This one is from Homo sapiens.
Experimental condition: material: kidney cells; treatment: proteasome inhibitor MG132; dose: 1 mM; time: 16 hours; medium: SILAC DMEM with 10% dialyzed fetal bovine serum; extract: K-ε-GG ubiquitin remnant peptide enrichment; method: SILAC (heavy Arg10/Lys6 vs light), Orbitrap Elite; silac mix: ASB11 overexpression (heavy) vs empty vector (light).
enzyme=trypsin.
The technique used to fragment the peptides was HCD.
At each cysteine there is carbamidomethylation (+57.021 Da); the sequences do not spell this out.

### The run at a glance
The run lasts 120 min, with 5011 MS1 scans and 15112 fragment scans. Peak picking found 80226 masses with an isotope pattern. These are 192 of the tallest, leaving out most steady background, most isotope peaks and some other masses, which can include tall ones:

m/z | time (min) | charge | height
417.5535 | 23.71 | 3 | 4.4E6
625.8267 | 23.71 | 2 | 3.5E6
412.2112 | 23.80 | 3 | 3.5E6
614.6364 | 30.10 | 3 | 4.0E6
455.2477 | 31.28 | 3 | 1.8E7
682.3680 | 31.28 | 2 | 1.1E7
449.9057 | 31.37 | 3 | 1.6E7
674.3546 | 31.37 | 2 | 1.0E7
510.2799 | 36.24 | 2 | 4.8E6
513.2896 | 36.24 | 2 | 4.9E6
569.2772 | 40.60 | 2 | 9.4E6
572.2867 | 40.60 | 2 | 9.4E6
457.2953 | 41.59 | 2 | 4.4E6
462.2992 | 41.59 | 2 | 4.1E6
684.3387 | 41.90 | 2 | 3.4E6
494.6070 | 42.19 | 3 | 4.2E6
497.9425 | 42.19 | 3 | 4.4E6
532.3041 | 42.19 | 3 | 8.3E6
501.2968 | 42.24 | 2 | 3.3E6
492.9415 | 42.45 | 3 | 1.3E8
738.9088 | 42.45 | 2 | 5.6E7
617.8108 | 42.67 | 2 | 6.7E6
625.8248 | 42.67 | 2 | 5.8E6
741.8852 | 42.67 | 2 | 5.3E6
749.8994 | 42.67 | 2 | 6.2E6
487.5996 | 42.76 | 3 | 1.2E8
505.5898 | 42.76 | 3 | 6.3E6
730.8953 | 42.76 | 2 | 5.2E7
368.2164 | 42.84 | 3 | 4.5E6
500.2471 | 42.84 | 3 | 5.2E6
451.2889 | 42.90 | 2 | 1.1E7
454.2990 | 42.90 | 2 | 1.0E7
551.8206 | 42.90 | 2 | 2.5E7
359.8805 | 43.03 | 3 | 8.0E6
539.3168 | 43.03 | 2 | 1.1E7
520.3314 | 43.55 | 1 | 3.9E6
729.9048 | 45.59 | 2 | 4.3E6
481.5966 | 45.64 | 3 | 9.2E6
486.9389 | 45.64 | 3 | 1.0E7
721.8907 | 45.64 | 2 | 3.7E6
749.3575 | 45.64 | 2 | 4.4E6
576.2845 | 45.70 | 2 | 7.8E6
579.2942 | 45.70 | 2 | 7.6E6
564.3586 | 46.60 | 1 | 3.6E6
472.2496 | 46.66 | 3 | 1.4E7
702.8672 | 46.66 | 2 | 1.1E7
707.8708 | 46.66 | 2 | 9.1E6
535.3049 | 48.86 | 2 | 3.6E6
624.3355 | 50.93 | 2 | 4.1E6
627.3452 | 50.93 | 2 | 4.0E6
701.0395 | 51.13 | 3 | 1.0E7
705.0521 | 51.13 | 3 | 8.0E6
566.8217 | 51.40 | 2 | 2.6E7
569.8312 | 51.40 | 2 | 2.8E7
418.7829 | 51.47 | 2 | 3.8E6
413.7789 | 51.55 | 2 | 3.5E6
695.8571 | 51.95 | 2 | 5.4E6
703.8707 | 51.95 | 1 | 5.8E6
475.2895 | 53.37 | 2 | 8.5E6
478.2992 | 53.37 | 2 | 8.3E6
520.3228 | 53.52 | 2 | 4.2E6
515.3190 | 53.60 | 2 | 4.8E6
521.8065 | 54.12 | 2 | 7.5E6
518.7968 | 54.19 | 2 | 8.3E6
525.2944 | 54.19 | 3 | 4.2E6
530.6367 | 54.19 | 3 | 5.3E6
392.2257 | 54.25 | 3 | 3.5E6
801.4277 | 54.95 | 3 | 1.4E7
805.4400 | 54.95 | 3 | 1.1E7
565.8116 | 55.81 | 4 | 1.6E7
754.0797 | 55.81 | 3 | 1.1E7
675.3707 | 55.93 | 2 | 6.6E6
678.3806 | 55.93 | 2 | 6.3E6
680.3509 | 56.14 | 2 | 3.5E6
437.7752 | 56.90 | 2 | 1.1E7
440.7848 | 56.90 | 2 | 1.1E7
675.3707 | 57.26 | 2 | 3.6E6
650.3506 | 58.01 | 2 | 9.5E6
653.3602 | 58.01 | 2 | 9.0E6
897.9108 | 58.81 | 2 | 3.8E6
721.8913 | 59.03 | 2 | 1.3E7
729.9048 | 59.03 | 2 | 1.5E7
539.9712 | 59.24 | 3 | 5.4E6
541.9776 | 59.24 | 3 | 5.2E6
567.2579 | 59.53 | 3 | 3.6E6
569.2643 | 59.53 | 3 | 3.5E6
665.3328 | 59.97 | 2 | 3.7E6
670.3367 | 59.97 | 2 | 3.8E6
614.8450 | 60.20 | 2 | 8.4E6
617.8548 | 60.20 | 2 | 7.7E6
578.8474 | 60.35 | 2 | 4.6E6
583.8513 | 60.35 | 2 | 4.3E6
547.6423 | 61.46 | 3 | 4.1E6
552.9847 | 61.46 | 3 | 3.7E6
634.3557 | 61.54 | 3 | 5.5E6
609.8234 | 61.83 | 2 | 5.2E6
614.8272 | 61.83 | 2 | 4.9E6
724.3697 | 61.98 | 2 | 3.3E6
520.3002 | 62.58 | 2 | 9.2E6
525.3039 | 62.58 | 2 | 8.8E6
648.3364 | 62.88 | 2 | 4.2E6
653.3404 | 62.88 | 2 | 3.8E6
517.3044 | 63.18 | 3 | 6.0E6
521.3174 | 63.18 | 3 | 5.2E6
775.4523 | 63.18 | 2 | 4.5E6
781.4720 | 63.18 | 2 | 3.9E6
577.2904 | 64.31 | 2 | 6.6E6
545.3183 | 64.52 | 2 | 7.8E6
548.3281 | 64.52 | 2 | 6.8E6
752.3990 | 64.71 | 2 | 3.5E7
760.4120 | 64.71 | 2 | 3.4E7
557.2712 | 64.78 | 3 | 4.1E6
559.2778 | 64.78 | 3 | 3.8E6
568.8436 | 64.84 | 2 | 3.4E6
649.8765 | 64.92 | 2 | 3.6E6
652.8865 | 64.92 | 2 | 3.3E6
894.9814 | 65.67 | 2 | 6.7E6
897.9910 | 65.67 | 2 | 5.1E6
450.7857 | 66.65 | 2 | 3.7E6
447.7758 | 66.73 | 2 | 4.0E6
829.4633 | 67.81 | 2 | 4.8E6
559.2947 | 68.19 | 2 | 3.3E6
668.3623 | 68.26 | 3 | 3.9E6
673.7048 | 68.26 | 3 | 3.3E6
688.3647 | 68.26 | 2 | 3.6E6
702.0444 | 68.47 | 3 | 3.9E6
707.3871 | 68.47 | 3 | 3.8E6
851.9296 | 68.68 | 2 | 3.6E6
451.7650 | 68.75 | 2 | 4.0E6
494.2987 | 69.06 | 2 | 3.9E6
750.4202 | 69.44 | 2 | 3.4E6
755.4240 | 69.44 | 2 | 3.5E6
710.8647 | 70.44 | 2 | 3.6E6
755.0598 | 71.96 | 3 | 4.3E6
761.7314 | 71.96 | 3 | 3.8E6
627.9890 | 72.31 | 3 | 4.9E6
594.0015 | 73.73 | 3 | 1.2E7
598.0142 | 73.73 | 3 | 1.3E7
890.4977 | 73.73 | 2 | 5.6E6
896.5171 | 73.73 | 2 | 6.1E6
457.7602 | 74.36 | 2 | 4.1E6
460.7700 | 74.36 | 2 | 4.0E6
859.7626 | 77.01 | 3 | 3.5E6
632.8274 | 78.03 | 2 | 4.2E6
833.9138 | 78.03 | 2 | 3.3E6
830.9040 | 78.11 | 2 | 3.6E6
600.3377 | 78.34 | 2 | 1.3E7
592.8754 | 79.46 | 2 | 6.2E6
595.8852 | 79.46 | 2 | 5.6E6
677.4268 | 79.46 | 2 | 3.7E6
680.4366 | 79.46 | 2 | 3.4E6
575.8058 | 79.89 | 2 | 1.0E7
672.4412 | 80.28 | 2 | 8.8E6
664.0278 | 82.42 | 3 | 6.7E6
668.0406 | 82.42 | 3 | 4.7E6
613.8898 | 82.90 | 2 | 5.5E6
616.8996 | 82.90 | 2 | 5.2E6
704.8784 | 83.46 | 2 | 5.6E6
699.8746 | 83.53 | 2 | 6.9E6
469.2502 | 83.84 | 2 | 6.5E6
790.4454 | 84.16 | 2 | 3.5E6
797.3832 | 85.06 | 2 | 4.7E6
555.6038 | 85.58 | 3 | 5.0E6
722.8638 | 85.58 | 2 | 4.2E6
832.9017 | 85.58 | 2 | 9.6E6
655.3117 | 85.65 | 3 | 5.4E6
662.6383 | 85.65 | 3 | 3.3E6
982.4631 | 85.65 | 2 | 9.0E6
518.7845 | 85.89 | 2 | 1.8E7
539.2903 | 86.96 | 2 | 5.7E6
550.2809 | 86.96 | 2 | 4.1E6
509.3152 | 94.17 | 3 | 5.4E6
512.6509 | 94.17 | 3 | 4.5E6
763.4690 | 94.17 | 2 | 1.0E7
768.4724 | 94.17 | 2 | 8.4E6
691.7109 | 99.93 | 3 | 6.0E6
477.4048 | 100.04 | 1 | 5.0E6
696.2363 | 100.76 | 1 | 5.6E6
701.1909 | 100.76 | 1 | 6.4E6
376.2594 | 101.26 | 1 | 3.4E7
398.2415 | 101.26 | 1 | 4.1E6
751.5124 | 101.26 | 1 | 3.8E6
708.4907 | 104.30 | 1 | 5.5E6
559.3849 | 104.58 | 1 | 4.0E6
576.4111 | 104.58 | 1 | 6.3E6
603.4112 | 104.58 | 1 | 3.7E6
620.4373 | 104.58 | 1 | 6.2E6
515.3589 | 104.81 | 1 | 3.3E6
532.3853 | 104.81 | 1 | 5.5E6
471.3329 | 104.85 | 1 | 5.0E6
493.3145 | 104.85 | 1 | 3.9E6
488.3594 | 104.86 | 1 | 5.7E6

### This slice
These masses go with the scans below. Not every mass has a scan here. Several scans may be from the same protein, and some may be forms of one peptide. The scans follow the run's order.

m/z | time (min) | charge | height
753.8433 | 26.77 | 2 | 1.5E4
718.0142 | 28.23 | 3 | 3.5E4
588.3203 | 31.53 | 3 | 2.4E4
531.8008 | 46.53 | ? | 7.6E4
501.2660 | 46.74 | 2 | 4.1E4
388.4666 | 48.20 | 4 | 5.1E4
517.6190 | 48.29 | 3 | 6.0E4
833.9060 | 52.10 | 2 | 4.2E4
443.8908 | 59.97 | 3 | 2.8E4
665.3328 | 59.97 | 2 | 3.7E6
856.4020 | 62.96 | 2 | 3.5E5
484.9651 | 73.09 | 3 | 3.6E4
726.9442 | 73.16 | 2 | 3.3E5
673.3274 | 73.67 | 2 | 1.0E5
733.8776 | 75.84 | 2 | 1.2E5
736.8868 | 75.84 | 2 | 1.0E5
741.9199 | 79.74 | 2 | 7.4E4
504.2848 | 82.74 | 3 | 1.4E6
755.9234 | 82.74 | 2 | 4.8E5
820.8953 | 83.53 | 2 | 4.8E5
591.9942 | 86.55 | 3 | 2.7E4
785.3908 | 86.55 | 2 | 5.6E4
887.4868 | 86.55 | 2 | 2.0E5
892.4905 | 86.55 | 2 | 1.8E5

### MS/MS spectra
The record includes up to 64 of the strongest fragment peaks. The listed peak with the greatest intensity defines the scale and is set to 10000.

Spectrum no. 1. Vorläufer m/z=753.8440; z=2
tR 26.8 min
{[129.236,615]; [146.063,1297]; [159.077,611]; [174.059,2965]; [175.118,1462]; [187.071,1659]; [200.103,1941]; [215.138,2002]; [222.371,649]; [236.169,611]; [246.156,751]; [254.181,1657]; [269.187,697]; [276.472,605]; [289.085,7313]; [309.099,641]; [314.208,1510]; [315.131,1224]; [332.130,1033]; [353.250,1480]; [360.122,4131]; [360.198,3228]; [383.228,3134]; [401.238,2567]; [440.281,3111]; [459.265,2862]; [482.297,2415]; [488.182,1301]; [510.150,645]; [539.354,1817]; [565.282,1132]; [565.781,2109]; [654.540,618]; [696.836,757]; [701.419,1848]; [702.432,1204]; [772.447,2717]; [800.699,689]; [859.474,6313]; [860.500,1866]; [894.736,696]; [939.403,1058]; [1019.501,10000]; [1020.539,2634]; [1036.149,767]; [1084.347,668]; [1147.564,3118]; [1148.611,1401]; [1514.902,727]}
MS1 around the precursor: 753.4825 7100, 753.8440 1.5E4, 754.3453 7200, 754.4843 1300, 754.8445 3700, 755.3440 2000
Annotated peaks:
- a1, 146.06
- int. SA, 159.08
- b1, 174.06
- y1, 175.12
- int. DA, 187.07
- int. AQ, 200.10
- y2, 246.16
- b2, 289.09
- int. DAQ, 315.13
- a3, 332.13
- b3, 360.12
- y3, 360.20
- y4, 459.27
- b4, 488.18
- y9-H2O^2, 565.28
- y9-NH3^2, 565.78
- y6, 772.45
- y7, 859.47
- y8, 1019.50
- y9, 1147.56
Possible identities: {"[Acetyl]-MDAQCSAK[GG]VNAR": 0.99}
Protein: Choline-phosphate cytidylyltransferase A (PCYT1A, P49585)

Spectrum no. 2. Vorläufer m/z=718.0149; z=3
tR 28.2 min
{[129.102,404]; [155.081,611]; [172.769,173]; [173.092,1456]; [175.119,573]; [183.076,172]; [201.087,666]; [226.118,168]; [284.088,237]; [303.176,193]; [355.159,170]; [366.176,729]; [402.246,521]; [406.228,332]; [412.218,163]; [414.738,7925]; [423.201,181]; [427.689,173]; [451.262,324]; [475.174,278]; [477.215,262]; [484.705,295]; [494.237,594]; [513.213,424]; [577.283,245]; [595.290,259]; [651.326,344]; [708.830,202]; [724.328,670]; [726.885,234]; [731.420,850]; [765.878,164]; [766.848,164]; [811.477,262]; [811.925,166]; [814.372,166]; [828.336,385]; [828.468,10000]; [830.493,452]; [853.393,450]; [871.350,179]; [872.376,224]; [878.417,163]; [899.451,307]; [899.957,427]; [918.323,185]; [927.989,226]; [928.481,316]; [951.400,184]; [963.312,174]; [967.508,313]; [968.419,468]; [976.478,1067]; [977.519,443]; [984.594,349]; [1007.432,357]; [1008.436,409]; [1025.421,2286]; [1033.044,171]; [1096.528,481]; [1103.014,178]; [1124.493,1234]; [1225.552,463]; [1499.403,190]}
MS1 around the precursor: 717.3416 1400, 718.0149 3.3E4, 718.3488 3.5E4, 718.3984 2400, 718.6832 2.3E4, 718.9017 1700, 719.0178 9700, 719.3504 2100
Annotated peaks:
- int. PG, 155.08
- a2, 173.09
- y1, 175.12
- b2-H2O, 183.08
- b2, 201.09
- int. APG, 226.12
- y2, 303.18
- b4, 355.16
- int. PGPN, 366.18
- y3, 402.25
- y6-NH3^2, 406.23
- y6^2, 414.74
- int. PGPNG, 423.20
- int. TEED, 475.17
- int. PGPNGA, 494.24
- y18^3, 651.33
- y5, 731.42
- y6, 828.47
- y16^2, 899.45
- y16^2+i, 899.96
- y18^2, 976.48
Possible identities: {"EAPGPNGATEEDGVPSK[GG]VQR": 0.90}
Protein: Choline-phosphate cytidylyltransferase A (PCYT1A, P49585)

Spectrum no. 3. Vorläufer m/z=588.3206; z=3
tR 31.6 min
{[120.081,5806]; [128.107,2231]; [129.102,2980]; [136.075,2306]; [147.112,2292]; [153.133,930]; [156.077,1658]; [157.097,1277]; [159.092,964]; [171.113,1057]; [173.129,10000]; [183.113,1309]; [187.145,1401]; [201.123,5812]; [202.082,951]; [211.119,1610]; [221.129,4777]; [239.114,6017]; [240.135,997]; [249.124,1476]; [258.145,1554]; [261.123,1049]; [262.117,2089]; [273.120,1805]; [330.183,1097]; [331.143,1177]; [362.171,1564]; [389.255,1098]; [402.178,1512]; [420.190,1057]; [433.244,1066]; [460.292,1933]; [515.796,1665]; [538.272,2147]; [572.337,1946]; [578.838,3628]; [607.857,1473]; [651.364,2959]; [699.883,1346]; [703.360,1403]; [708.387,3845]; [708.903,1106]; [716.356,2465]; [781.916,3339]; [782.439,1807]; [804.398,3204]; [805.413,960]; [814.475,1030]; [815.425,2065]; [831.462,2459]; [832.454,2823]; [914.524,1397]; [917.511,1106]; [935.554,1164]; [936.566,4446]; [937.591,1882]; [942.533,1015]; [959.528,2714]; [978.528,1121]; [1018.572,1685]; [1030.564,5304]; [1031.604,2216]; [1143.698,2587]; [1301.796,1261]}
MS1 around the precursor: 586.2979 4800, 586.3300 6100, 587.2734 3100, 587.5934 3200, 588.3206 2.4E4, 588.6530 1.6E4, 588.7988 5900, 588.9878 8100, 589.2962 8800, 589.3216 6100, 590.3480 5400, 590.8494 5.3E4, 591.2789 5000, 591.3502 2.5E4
Annotated peaks: no ion series assigned
Possible identities: unidentified

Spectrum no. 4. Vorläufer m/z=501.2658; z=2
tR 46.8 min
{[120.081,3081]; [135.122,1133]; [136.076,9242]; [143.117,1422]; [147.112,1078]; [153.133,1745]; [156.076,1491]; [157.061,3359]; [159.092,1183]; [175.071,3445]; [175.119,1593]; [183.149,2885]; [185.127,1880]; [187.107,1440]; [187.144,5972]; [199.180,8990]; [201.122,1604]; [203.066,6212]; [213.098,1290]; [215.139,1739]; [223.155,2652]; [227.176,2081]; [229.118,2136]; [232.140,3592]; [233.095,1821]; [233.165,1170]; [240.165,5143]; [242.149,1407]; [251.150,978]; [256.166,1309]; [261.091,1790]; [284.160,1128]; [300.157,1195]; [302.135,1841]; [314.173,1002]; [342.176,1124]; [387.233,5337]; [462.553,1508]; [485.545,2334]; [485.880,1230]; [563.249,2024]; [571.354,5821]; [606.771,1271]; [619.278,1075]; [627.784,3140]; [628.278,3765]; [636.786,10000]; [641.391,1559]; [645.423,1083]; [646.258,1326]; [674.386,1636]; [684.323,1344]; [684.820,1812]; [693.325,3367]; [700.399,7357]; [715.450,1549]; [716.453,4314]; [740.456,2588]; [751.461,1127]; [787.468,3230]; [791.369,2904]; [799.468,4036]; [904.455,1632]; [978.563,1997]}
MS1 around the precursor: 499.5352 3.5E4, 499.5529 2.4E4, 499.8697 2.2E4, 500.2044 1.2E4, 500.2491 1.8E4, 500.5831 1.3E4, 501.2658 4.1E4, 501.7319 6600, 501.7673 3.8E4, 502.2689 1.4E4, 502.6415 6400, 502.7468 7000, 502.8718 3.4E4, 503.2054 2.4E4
Annotated peaks:
- immonium F, 120.08
- y1-H2O, 135.12
- y1, 153.13
- a2, 175.07
- b2, 203.07
- y2, 240.17
- y4-NH3^2, 242.15
- int. VEA, 300.16
- b3, 302.14
- int. EAI, 314.17
- y3, 387.23
- y5, 571.35
- y6, 700.40
- y7, 799.47
Possible identities: {"SDVEAIFSK[Label:13C(6)]": 0.99}
Protein: Heterogeneous nuclear ribonucleoproteins C1/C2 (HNRNPC, P07910) (or a close relative)

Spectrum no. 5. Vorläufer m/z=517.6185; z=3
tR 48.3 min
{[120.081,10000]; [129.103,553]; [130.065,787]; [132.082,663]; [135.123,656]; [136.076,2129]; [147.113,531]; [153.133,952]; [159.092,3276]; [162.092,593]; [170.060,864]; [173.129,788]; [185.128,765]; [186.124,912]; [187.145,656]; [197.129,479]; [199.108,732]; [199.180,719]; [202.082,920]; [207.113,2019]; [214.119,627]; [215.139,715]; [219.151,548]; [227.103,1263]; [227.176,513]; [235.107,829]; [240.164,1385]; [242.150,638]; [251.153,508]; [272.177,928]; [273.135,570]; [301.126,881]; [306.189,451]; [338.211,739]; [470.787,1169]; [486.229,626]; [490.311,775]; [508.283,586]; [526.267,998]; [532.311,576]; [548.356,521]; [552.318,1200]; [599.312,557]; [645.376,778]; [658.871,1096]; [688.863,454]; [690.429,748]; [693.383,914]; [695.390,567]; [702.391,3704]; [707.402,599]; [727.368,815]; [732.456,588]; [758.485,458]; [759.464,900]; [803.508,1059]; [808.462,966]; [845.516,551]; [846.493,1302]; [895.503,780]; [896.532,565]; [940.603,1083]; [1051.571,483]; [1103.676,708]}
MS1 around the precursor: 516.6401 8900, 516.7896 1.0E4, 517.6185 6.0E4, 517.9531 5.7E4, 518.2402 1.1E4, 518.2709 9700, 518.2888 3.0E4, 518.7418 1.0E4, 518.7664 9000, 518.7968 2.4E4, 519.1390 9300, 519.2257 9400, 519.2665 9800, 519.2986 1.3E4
Annotated peaks:
- immonium F, 120.08
- y1-H2O, 135.12
- immonium Y, 136.08
- y1, 153.13
- int. NV-CO, 186.12
- int. SN, 202.08
- a2, 207.11
- int. NV, 214.12
- b2, 235.11
- y2, 240.16
- int. HL, 251.15
- int. YH-CO, 273.14
- int. YH, 301.13
- y8^2, 470.79
- y4, 490.31
- y9^2, 552.32
- y11^2, 658.87
- y6, 690.43
- y12-H2O^2, 693.38
- y12^2, 702.39
- y7, 803.51
Possible identities: {"FSNVYHLSIHISK[Label:13C(6)]": 0.99}
Protein: PITH domain-containing protein 1 (PITHD1, Q9GZP4)

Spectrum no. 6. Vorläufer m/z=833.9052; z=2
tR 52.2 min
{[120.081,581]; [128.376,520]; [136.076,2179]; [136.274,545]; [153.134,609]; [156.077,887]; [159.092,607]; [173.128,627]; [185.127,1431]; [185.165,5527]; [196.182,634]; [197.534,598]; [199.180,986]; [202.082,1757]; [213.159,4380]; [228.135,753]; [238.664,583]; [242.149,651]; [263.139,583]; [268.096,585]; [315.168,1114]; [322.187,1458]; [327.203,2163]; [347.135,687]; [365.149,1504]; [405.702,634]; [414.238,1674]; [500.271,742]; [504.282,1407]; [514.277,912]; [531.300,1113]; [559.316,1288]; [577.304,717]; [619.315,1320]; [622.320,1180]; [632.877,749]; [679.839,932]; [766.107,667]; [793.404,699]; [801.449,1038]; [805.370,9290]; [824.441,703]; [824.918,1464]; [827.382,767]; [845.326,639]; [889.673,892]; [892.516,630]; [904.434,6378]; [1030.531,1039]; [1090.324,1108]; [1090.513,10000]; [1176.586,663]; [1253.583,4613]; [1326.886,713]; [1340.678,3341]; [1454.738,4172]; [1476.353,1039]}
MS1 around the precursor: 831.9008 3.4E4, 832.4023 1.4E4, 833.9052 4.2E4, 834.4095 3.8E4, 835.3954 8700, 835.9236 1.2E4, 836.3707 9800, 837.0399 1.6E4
Annotated peaks:
- immonium Y, 136.08
- y1, 153.13
- immonium W, 159.09
- a2, 185.17
- int. NS, 202.08
- b2, 213.16
- int. LN, 228.14
- int. LNS, 315.17
- b3, 327.20
- int. NSY-H2O, 347.14
- int. NSY, 365.15
- b4, 414.24
- y4, 504.28
- b5, 577.30
- y5, 619.32
- y7, 805.37
- parent-H2O^2, 824.92
- y8, 904.43
- b9-H2O, 1030.53
- y9, 1090.51
- y10, 1253.58
Possible identities: {"VLNSYWVGEDSTYK[Label:13C(6)]": 0.99}
Protein: Large ribosomal subunit protein eL15 (RPL15, P61313)

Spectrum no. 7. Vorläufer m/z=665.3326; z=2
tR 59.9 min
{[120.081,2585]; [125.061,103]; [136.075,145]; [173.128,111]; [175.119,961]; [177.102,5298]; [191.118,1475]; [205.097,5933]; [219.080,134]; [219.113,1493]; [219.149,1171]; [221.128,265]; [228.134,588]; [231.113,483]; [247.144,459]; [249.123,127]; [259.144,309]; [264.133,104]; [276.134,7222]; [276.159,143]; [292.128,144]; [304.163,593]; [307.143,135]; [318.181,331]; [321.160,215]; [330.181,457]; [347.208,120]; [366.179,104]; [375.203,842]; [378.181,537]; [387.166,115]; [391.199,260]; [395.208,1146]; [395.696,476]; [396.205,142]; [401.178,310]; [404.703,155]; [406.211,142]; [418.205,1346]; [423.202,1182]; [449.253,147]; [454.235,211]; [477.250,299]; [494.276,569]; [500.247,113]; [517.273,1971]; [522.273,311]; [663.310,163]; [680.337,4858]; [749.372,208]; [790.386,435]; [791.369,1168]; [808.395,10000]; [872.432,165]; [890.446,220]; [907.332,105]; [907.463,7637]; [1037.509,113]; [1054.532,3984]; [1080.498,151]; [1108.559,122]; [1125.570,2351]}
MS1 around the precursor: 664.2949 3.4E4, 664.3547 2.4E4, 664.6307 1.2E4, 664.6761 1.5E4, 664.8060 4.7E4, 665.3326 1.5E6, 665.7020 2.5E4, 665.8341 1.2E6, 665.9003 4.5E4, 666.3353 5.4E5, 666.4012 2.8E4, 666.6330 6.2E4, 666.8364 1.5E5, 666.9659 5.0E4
Annotated peaks:
- immonium F, 120.08
- immonium Y, 136.08
- y1, 175.12
- a2, 177.10
- int. FA-CO, 191.12
- b2, 205.10
- int. FA, 219.11
- int. FV-CO, 219.15
- int. VQ, 228.13
- int. FV, 247.14
- int. QY-CO, 264.13
- b3, 276.13
- int. QY, 292.13
- y2, 304.16
- int. AFV, 318.18
- int. FAF, 366.18
- int. FVQ, 375.20
- int. VQY, 391.20
- a4, 395.21
- y6-H2O^2, 395.70
- a4+i, 396.21
- y3-NH3, 401.18
- y6^2, 404.70
- y3, 418.21
- b4, 423.20
- y7^2, 454.24
- a5, 494.28
- y4-NH3, 500.25
- y4, 517.27
- b5, 522.27
- y5-NH3, 663.31
- y5, 680.34
- y6-H2O, 790.39
- y6-NH3, 791.37
- y6, 808.40
- y7, 907.46
- y8-NH3, 1037.51
- y8, 1054.53
- y9, 1125.57
Possible identities: {"GFAFVQYVNER": 0.99}
Protein: Heterogeneous nuclear ribonucleoproteins C1/C2 (HNRNPC, P07910)

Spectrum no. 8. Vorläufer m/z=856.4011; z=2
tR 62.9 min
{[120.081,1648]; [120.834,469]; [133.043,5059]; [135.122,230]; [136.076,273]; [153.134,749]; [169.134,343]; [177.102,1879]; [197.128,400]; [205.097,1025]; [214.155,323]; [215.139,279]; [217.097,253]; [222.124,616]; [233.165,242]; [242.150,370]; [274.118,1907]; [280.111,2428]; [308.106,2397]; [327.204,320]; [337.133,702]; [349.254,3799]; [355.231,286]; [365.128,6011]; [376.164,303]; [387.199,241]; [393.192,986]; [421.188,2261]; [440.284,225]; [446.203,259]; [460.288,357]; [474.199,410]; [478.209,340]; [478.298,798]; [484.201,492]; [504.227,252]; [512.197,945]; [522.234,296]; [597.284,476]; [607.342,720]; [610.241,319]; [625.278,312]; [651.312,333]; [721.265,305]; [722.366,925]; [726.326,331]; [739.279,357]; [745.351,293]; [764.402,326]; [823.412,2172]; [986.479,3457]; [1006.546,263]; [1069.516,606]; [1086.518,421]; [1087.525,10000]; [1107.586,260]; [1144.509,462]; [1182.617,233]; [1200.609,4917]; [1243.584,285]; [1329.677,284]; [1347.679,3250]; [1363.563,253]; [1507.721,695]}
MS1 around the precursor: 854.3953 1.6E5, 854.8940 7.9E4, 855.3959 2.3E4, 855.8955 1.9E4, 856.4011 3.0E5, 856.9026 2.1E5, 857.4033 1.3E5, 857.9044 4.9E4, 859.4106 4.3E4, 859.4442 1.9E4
Annotated peaks:
- immonium F, 120.08
- immonium C(cam), 133.04
- y1-H2O, 135.12
- immonium Y, 136.08
- y1, 153.13
- int. PV-CO, 169.13
- a2, 177.10
- int. PV, 197.13
- b2, 205.10
- int. IT, 215.14
- int. FC-CO, 280.11
- int. FC, 308.11
- a3, 337.13
- y3, 349.25
- b3, 365.13
- int. CFI, 421.19
- y4-H2O, 460.29
- y4, 478.30
- a4, 484.20
- b4, 512.20
- int. CFIT, 522.23
- a5, 597.28
- y5, 607.34
- b5, 625.28
- y6, 722.37
- b6, 726.33
- y12-H2O^2, 745.35
- y7, 823.41
- y8, 986.48
- y9-H2O, 1069.52
- y9, 1087.53
- y10, 1200.61
- y11-H2O, 1329.68
- y11, 1347.68
- b11, 1363.56
- y12, 1507.72
Possible identities: {"GFCFITYTDEEPVK[Label:13C(6)]": 0.99}
Protein: Heterogeneous nuclear ribonucleoprotein D-like (HNRNPDL, O14979)

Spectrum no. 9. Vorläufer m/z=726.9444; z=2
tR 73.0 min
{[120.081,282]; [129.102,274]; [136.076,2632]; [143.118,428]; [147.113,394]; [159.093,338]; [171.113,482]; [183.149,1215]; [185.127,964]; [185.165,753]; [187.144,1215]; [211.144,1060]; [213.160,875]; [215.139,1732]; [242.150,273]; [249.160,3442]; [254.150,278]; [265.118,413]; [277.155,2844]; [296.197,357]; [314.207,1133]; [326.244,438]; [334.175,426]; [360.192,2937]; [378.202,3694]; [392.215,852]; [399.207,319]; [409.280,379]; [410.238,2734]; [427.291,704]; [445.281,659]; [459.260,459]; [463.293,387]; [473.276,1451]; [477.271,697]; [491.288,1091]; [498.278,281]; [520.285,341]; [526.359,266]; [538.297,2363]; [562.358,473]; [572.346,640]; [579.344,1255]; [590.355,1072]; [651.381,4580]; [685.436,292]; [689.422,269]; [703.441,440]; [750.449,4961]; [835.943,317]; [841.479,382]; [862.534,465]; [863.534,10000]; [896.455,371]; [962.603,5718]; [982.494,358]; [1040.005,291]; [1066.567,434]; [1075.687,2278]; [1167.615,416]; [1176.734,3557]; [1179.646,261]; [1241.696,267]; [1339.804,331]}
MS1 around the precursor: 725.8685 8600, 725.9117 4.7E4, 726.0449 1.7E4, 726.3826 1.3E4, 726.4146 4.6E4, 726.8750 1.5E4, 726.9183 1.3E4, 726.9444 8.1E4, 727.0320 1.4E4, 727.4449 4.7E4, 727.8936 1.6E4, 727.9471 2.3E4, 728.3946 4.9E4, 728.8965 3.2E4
Annotated peaks:
- immonium Y, 136.08
- y1, 185.13
- int. LV-CO, 185.17
- int. TL-CO, 187.14
- int. LV, 213.16
- int. TL, 215.14
- int. LQ, 242.15
- a2, 249.16
- int. YT, 265.12
- b2, 277.16
- int. TLV-H2O, 296.20
- int. TLV, 314.21
- int. LVL, 326.24
- b3-H2O, 360.19
- b3, 378.20
- y3, 410.24
- int. TLVL, 427.29
- a4, 463.29
- b4-H2O, 473.28
- int. YTLV, 477.27
- b4, 491.29
- y4-H2O, 520.29
- y4, 538.30
- a5, 562.36
- b5-H2O, 572.35
- b5, 590.36
- y5, 651.38
- b6, 703.44
- y6, 750.45
- y7, 863.53
- y8, 962.60
- y9, 1075.69
- y10, 1176.73
- y11, 1339.80
Possible identities: {"LYTLVLVLQPQR[Label:13C(6)15N(4)]": 0.99}
Protein: Oxidized purine nucleoside triphosphate hydrolase (NUDT1, P36639)

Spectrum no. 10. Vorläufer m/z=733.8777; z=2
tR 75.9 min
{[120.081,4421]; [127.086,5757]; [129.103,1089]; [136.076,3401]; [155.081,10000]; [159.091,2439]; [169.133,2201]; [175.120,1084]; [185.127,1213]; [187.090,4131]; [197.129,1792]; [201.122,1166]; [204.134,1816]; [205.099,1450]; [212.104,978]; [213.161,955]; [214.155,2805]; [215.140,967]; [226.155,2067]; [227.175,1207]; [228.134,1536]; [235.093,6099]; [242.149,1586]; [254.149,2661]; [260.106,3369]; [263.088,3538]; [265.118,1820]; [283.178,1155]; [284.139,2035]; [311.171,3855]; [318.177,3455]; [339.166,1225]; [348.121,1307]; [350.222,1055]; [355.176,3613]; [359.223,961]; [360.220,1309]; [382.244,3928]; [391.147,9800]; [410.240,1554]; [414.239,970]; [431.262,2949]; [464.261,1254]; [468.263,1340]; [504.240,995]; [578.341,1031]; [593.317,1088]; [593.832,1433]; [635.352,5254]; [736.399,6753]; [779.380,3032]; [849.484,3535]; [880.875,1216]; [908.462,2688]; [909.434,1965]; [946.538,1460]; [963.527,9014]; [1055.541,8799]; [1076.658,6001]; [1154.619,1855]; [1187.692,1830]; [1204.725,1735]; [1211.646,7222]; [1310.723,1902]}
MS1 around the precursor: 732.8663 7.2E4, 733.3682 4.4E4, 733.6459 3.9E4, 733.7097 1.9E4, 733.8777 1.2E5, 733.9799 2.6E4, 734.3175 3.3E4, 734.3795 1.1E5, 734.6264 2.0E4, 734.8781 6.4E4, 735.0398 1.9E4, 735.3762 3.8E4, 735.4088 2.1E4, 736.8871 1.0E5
Annotated peaks:
- immonium F, 120.08
- y1-H2O, 129.10
- y2, 204.13
- a2, 235.09
- b2, 263.09
- y3, 318.18
- b3, 391.15
- y4-NH3, 414.24
- y4, 431.26
- y11-H2O^2, 593.83
- y6, 635.35
- y7, 736.40
- y8, 849.48
- y9, 963.53
Possible identities: {"MMQINLTGFLNGK": 0.99}
Protein: Serine/arginine repetitive matrix protein 1 (SRRM1, Q8IYB3)

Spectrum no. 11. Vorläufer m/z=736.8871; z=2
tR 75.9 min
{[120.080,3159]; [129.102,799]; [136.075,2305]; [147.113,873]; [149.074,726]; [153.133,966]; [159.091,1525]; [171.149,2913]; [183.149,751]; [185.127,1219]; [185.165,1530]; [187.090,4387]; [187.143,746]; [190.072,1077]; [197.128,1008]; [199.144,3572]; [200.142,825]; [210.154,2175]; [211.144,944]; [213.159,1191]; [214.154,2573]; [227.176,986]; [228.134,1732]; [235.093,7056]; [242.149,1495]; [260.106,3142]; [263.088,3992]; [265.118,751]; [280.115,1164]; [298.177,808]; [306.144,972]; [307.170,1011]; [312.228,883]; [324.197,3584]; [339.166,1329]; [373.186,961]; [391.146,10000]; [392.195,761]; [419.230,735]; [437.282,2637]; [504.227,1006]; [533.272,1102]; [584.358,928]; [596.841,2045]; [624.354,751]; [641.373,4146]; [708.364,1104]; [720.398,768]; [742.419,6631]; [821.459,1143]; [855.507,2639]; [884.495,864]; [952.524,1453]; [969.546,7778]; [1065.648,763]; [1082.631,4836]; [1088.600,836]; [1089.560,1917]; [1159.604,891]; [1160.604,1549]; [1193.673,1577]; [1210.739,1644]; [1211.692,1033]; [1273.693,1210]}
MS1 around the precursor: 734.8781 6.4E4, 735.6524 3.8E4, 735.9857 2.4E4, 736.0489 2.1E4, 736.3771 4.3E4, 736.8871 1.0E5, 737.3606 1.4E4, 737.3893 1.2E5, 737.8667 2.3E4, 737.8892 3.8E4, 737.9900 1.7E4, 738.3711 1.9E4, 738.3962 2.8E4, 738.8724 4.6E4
Relative to scan 10, the neutral mass is about 6.02 Da heavier. Shared peaks include scan 10's b2 and b3. Moved by the same mass: scan 10's y2 to 210.15, y3 to 324.20, y4 to 437.28, y6 to 641.37, y7 to 742.42.
Annotated peaks:
- immonium F, 120.08
- y1, 153.13
- int. IN-CO, 200.14
- y2, 210.15
- int. QI-CO, 214.15
- int. IN, 228.13
- a2, 235.09
- int. QI, 242.15
- int. MQ, 260.11
- b2, 263.09
- int. TGF, 306.14
- y3-NH3, 307.17
- y3, 324.20
- int. MQI, 373.19
- b3, 391.15
- int. LTGF, 419.23
- y4, 437.28
- b4, 504.23
- y11-H2O^2, 596.84
- y6, 641.37
- y7, 742.42
- y8, 855.51
- y9-NH3, 952.52
- y9, 969.55
- y10, 1082.63
- y11-NH3, 1193.67
Possible identities: {"MMQINLTGFLNGK[Label:13C(6)]": 0.99}
Protein: Serine/arginine repetitive matrix protein 1 (SRRM1, Q8IYB3)

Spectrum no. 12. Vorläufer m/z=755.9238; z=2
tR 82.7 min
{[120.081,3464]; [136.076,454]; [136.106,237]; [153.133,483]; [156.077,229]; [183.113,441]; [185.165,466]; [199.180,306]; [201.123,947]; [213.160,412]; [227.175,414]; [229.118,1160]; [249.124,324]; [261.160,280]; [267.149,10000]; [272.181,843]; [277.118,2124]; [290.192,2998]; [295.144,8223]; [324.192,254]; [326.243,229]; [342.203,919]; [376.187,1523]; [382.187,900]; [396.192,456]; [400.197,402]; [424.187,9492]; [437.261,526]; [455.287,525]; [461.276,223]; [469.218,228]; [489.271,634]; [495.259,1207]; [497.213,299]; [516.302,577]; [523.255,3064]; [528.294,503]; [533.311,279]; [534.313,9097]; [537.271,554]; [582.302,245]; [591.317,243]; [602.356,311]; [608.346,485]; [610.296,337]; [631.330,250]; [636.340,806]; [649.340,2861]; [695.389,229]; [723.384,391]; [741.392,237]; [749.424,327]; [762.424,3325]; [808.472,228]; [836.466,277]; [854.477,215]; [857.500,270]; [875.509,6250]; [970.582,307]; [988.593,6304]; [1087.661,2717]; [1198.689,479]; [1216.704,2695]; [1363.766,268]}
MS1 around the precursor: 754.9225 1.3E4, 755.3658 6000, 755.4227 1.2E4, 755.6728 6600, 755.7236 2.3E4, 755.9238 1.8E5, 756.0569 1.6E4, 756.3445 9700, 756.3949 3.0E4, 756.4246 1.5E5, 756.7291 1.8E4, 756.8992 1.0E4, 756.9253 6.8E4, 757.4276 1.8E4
Annotated peaks:
- immonium F, 120.08
- y1-NH3, 136.11
- y1, 153.13
- int. VI-CO, 185.17
- int. IL-CO, 199.18
- int. EV-CO, 201.12
- int. VI, 213.16
- int. IL, 227.18
- int. EV, 229.12
- int. FE-CO, 249.12
- a2, 267.15
- y2-H2O, 272.18
- int. FE, 277.12
- y2, 290.19
- b2, 295.14
- int. EVI-H2O, 324.19
- int. VIL, 326.24
- int. EVI, 342.20
- int. FEV, 376.19
- int. PFH, 382.19
- a3, 396.19
- b3, 424.19
- y3, 437.26
- int. EVIL, 455.29
- int. FEVI, 489.27
- a4, 495.26
- int. DPFH, 497.21
- y4-H2O, 516.30
- b4, 523.26
- y4, 534.31
- a5, 608.35
- y5-H2O, 631.33
- b5, 636.34
- y5, 649.34
- b6, 749.42
- y6, 762.42
- y7-H2O, 857.50
- y7, 875.51
- y8-H2O, 970.58
- y8, 988.59
- y9, 1087.66
- y10-H2O, 1198.69
- y10, 1216.70
- y11, 1363.77
Possible identities: {"FFEVILIDPFHK[Label:13C(6)]": 0.99}
Protein: Large ribosomal subunit protein eL15 (RPL15, P61313)

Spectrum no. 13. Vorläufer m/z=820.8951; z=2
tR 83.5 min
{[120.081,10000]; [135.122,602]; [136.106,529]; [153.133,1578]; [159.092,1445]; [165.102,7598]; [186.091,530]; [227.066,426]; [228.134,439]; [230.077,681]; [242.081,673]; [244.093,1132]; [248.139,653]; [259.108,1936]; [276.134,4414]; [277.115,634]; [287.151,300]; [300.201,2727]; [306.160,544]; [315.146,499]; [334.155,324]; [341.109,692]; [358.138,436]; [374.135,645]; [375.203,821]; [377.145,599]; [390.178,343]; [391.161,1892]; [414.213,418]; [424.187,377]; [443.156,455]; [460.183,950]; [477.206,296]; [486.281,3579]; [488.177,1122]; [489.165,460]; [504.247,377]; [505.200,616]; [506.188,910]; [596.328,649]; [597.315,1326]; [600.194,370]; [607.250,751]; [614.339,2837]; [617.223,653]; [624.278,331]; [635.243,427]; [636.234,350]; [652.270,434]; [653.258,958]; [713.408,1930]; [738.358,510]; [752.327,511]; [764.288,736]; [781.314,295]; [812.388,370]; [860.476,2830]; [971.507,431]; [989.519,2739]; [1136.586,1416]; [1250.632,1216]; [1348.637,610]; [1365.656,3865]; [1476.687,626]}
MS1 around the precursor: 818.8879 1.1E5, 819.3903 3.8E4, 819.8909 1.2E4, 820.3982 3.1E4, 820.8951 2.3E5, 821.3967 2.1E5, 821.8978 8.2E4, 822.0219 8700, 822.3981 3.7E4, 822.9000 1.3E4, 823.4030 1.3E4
Annotated peaks:
- immonium F, 120.08
- y1-H2O, 135.12
- y1-NH3, 136.11
- y1, 153.13
- immonium W, 159.09
- int. VQ, 228.13
- int. DN, 230.08
- int. QD, 244.09
- a2, 248.14
- b2-NH3, 259.11
- b2, 276.13
- int. FE, 277.12
- int. QW-CO, 287.15
- y2, 300.20
- int. WF-CO, 306.16
- int. QW, 315.15
- int. WF, 334.16
- int. QDN, 358.14
- b3-NH3, 374.14
- int. FVQ, 375.20
- int. DNF, 377.15
- b3, 391.16
- int. VQW, 414.21
- int. FEF, 424.19
- a4, 477.21
- y3, 486.28
- b4-NH3, 488.18
- int. EFVQ, 504.25
- b4, 505.20
- int. DNFE, 506.19
- y4-H2O, 596.33
- y4-NH3, 597.32
- y4, 614.34
- a5, 624.28
- b5-NH3, 635.24
- b5, 652.27
- y5, 713.41
- y11-H2O^2, 738.36
- b6-NH3, 764.29
- b6, 781.31
- parent-NH3^2, 812.39
- y6, 860.48
- y7-H2O, 971.51
- y7, 989.52
- y8, 1136.59
- y9, 1250.63
- y10-NH3, 1348.64
- y10, 1365.66
- y11-NH3, 1476.69
Possible identities: {"FQDNFEFVQWFK[Label:13C(6)]": 0.99}
Protein: Microtubule-associated protein RP/EB family member 1 (MAPRE1, Q15691)

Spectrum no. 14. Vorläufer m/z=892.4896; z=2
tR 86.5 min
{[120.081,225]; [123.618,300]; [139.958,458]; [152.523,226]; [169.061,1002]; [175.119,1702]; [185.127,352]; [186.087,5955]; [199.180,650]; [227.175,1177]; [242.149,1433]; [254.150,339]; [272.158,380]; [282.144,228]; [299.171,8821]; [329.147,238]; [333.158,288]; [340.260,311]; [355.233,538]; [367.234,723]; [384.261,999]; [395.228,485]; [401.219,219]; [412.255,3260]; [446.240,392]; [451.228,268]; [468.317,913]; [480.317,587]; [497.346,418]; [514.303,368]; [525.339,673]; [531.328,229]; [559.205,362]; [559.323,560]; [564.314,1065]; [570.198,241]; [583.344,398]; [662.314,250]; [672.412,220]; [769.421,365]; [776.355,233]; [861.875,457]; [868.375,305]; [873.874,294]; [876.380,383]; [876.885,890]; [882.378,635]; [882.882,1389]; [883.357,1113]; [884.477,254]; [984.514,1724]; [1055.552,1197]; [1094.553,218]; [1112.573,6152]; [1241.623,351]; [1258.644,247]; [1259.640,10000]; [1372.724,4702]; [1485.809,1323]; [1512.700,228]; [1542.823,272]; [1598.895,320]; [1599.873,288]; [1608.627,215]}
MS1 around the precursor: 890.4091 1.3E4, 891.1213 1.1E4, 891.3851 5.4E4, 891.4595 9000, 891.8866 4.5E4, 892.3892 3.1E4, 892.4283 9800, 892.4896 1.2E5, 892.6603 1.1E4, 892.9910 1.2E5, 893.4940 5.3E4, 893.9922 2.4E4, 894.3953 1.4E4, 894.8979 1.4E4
Annotated peaks:
- immonium F, 120.08
- b2-NH3, 169.06
- y1, 185.13
- b2, 186.09
- int. LL-CO, 199.18
- int. LL, 227.18
- y2, 242.15
- b3-NH3, 282.14
- b3, 299.17
- int. LLI, 340.26
- y3, 355.23
- a4, 384.26
- b4-NH3, 395.23
- b4, 412.26
- y4, 468.32
- a5, 497.35
- b5, 525.34
- y5, 583.34
- b6, 672.41
- y6, 769.42
- y8, 984.51
- y9, 1055.55
- y10-H2O, 1094.55
- y10, 1112.57
- y11-H2O, 1241.62
- y11, 1259.64
- y12, 1372.72
- y13, 1485.81
- b14, 1542.82
- y14, 1598.90
- y14+i, 1599.87
Possible identities: {"GQLLIFGATNWDLIGR[Label:13C(6)15N(4)]": 0.99}
Protein: Protein RCC2 (RCC2, Q9P258)

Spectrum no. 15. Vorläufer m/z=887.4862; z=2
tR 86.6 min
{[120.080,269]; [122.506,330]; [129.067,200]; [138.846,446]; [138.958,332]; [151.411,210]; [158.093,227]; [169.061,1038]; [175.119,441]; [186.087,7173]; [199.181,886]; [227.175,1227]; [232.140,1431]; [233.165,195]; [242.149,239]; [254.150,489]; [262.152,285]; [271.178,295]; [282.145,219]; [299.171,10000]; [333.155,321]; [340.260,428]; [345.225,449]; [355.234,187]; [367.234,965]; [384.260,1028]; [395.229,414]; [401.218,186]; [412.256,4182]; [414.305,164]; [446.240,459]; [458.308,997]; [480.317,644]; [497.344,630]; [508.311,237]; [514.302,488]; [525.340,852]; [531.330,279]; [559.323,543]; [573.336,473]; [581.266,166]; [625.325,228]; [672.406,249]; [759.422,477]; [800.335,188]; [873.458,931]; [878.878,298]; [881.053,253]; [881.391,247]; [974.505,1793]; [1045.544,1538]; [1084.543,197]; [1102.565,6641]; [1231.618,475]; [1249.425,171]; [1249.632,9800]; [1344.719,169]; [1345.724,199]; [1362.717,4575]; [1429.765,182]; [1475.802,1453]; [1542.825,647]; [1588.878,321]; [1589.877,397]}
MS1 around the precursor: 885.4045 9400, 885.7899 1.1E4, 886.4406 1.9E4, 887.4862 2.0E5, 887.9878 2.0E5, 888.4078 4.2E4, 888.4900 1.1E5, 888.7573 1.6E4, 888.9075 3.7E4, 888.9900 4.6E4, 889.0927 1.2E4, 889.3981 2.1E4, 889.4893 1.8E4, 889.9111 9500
Relative to scan 14, this peptide measures about 10.01 Da lighter. Recurring here: that scan's b2, b3, b4, b5, b6 and b14. Shifted by that mass: that scan's y1 to 175.12, y2 to 232.14, y3 to 345.23, y4 to 458.31, y5 to 573.34.
Annotated peaks:
- immonium F, 120.08
- int. GA, 129.07
- a2, 158.09
- b2-NH3, 169.06
- y1, 175.12
- b2, 186.09
- int. LL-CO, 199.18
- int. LL, 227.18
- y2, 232.14
- int. QL, 242.15
- a3, 271.18
- b3-NH3, 282.15
- b3, 299.17
- int. LLI, 340.26
- y3, 345.23
- int. QLL, 355.23
- a4, 384.26
- b4-NH3, 395.23
- b4, 412.26
- y4, 458.31
- a5, 497.34
- b5-NH3, 508.31
- b5, 525.34
- y5, 573.34
- y11^2, 625.33
- b6, 672.41
- y6, 759.42
- y7, 873.46
- y8, 974.51
- y9, 1045.54
- y10, 1102.57
- y11-H2O, 1231.62
- y11, 1249.63
- y12-H2O, 1344.72
- y12-H2O+i, 1345.72
- y12, 1362.72
- y13, 1475.80
- b14, 1542.83
- y14, 1588.88
- y14+i, 1589.88
Possible identities: {"GQLLIFGATNWDLIGR": 0.99}
Protein: Protein RCC2 (RCC2, Q9P258)

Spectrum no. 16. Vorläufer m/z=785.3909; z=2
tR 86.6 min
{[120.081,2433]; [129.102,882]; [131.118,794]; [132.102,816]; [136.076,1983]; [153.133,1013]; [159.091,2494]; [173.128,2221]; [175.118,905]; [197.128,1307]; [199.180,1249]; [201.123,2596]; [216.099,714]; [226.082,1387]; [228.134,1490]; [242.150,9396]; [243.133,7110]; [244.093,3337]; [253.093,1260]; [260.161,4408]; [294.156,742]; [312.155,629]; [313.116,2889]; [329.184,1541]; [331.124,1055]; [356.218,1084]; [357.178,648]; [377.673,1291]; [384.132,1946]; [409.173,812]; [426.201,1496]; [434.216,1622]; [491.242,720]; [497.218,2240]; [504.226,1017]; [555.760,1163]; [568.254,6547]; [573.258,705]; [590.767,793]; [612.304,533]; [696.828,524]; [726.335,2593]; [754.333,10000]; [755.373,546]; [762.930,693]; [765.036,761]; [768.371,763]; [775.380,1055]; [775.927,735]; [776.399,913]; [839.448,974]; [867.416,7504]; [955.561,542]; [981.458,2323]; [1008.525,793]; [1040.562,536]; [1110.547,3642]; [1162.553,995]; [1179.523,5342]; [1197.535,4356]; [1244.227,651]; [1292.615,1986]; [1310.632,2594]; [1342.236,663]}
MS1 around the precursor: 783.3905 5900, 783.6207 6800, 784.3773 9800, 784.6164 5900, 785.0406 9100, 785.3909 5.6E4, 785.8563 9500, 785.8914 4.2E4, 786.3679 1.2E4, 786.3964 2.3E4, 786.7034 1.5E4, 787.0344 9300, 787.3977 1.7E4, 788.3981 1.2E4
Annotated peaks:
- y1, 132.10
- immonium W, 159.09
- int. SL-CO, 173.13
- int. SL, 201.12
- int. NE-CO, 216.10
- int. NE-H2O, 226.08
- int. IN, 228.13
- y2-H2O, 242.15
- y2-NH3, 243.13
- int. NE, 244.09
- b2, 253.09
- y2, 260.16
- int. NES-H2O, 313.12
- int. SLQ, 329.18
- int. NES, 331.12
- y3-NH3, 356.22
- int. INE, 357.18
- b6^2, 377.67
- b3, 384.13
- b7^2, 434.22
- b8^2, 491.24
- b4, 497.22
- b9^2, 555.76
- b5, 568.25
- b10-NH3^2, 590.77
- a6, 726.34
- b6, 754.33
- parent-H2O^2, 776.40
- b7, 867.42
- b8, 981.46
- b10-H2O, 1179.52
- b10, 1197.54
- b11-H2O, 1292.62
- b11, 1310.63
Possible identities: {"HDMLAWINESLQL": 0.99}
Protein: Microtubule-associated protein RP/EB family member 1 (MAPRE1, Q15691)

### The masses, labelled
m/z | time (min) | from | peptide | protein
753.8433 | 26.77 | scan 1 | [Acetyl]-MDAQCSAK[GG]VNAR | PCYT1A
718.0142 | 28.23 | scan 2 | EAPGPNGATEEDGVPSK[GG]VQR | PCYT1A
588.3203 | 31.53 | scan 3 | unlabelled | -
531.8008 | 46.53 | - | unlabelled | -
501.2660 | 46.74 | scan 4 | SDVEAIFSK[Label:13C(6)] | HNRNPC (or a close relative)
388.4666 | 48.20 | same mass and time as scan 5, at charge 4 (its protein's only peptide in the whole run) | FSNVYHLSIHISK[Label:13C(6)] | PITHD1 (rests on one peptide)
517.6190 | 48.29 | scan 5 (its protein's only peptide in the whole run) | FSNVYHLSIHISK[Label:13C(6)] | PITHD1 (rests on one peptide)
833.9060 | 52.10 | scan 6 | VLNSYWVGEDSTYK[Label:13C(6)] | RPL15
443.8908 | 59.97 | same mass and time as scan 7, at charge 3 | GFAFVQYVNER | HNRNPC
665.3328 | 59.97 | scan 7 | GFAFVQYVNER | HNRNPC
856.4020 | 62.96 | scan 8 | GFCFITYTDEEPVK[Label:13C(6)] | HNRNPDL
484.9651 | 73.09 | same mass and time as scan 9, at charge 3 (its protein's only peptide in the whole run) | LYTLVLVLQPQR[Label:13C(6)15N(4)] | NUDT1 (rests on one peptide)
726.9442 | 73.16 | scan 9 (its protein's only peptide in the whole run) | LYTLVLVLQPQR[Label:13C(6)15N(4)] | NUDT1 (rests on one peptide)
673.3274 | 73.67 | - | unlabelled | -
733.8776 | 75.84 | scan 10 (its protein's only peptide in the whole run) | MMQINLTGFLNGK | SRRM1 (rests on one peptide)
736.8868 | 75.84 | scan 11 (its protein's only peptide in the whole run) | MMQINLTGFLNGK[Label:13C(6)] | SRRM1 (rests on one peptide)
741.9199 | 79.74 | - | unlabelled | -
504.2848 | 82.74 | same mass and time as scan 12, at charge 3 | FFEVILIDPFHK[Label:13C(6)] | RPL15
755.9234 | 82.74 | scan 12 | FFEVILIDPFHK[Label:13C(6)] | RPL15
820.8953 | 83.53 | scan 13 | FQDNFEFVQWFK[Label:13C(6)] | MAPRE1
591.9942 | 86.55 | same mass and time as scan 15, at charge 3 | GQLLIFGATNWDLIGR | RCC2
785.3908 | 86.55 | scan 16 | HDMLAWINESLQL | MAPRE1
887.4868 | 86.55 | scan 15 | GQLLIFGATNWDLIGR | RCC2
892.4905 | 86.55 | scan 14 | GQLLIFGATNWDLIGR[Label:13C(6)15N(4)] | RCC2

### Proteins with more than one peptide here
- Scans 1 and 2: 2 peptides of Choline-phosphate cytidylyltransferase A (PCYT1A, P49585). These scans cover residues 1-12 and 17-36 of its 367 residues.
- Scans 4 and 7: 2 peptides of Heterogeneous nuclear ribonucleoproteins C1/C2 (HNRNPC, P07910). These scans cover residues 31-39 and 51-61 of its 306 residues. 1 of the peptides could also come from a close relative.
- Scans 6 and 12: 2 peptides of Large ribosomal subunit protein eL15 (RPL15, P61313). These scans cover residues 115-140 of its 204 residues.
- Scans 13 and 16: 2 peptides of Microtubule-associated protein RP/EB family member 1 (MAPRE1, Q15691). These scans cover residues 18-30 and 101-112 of its 268 residues.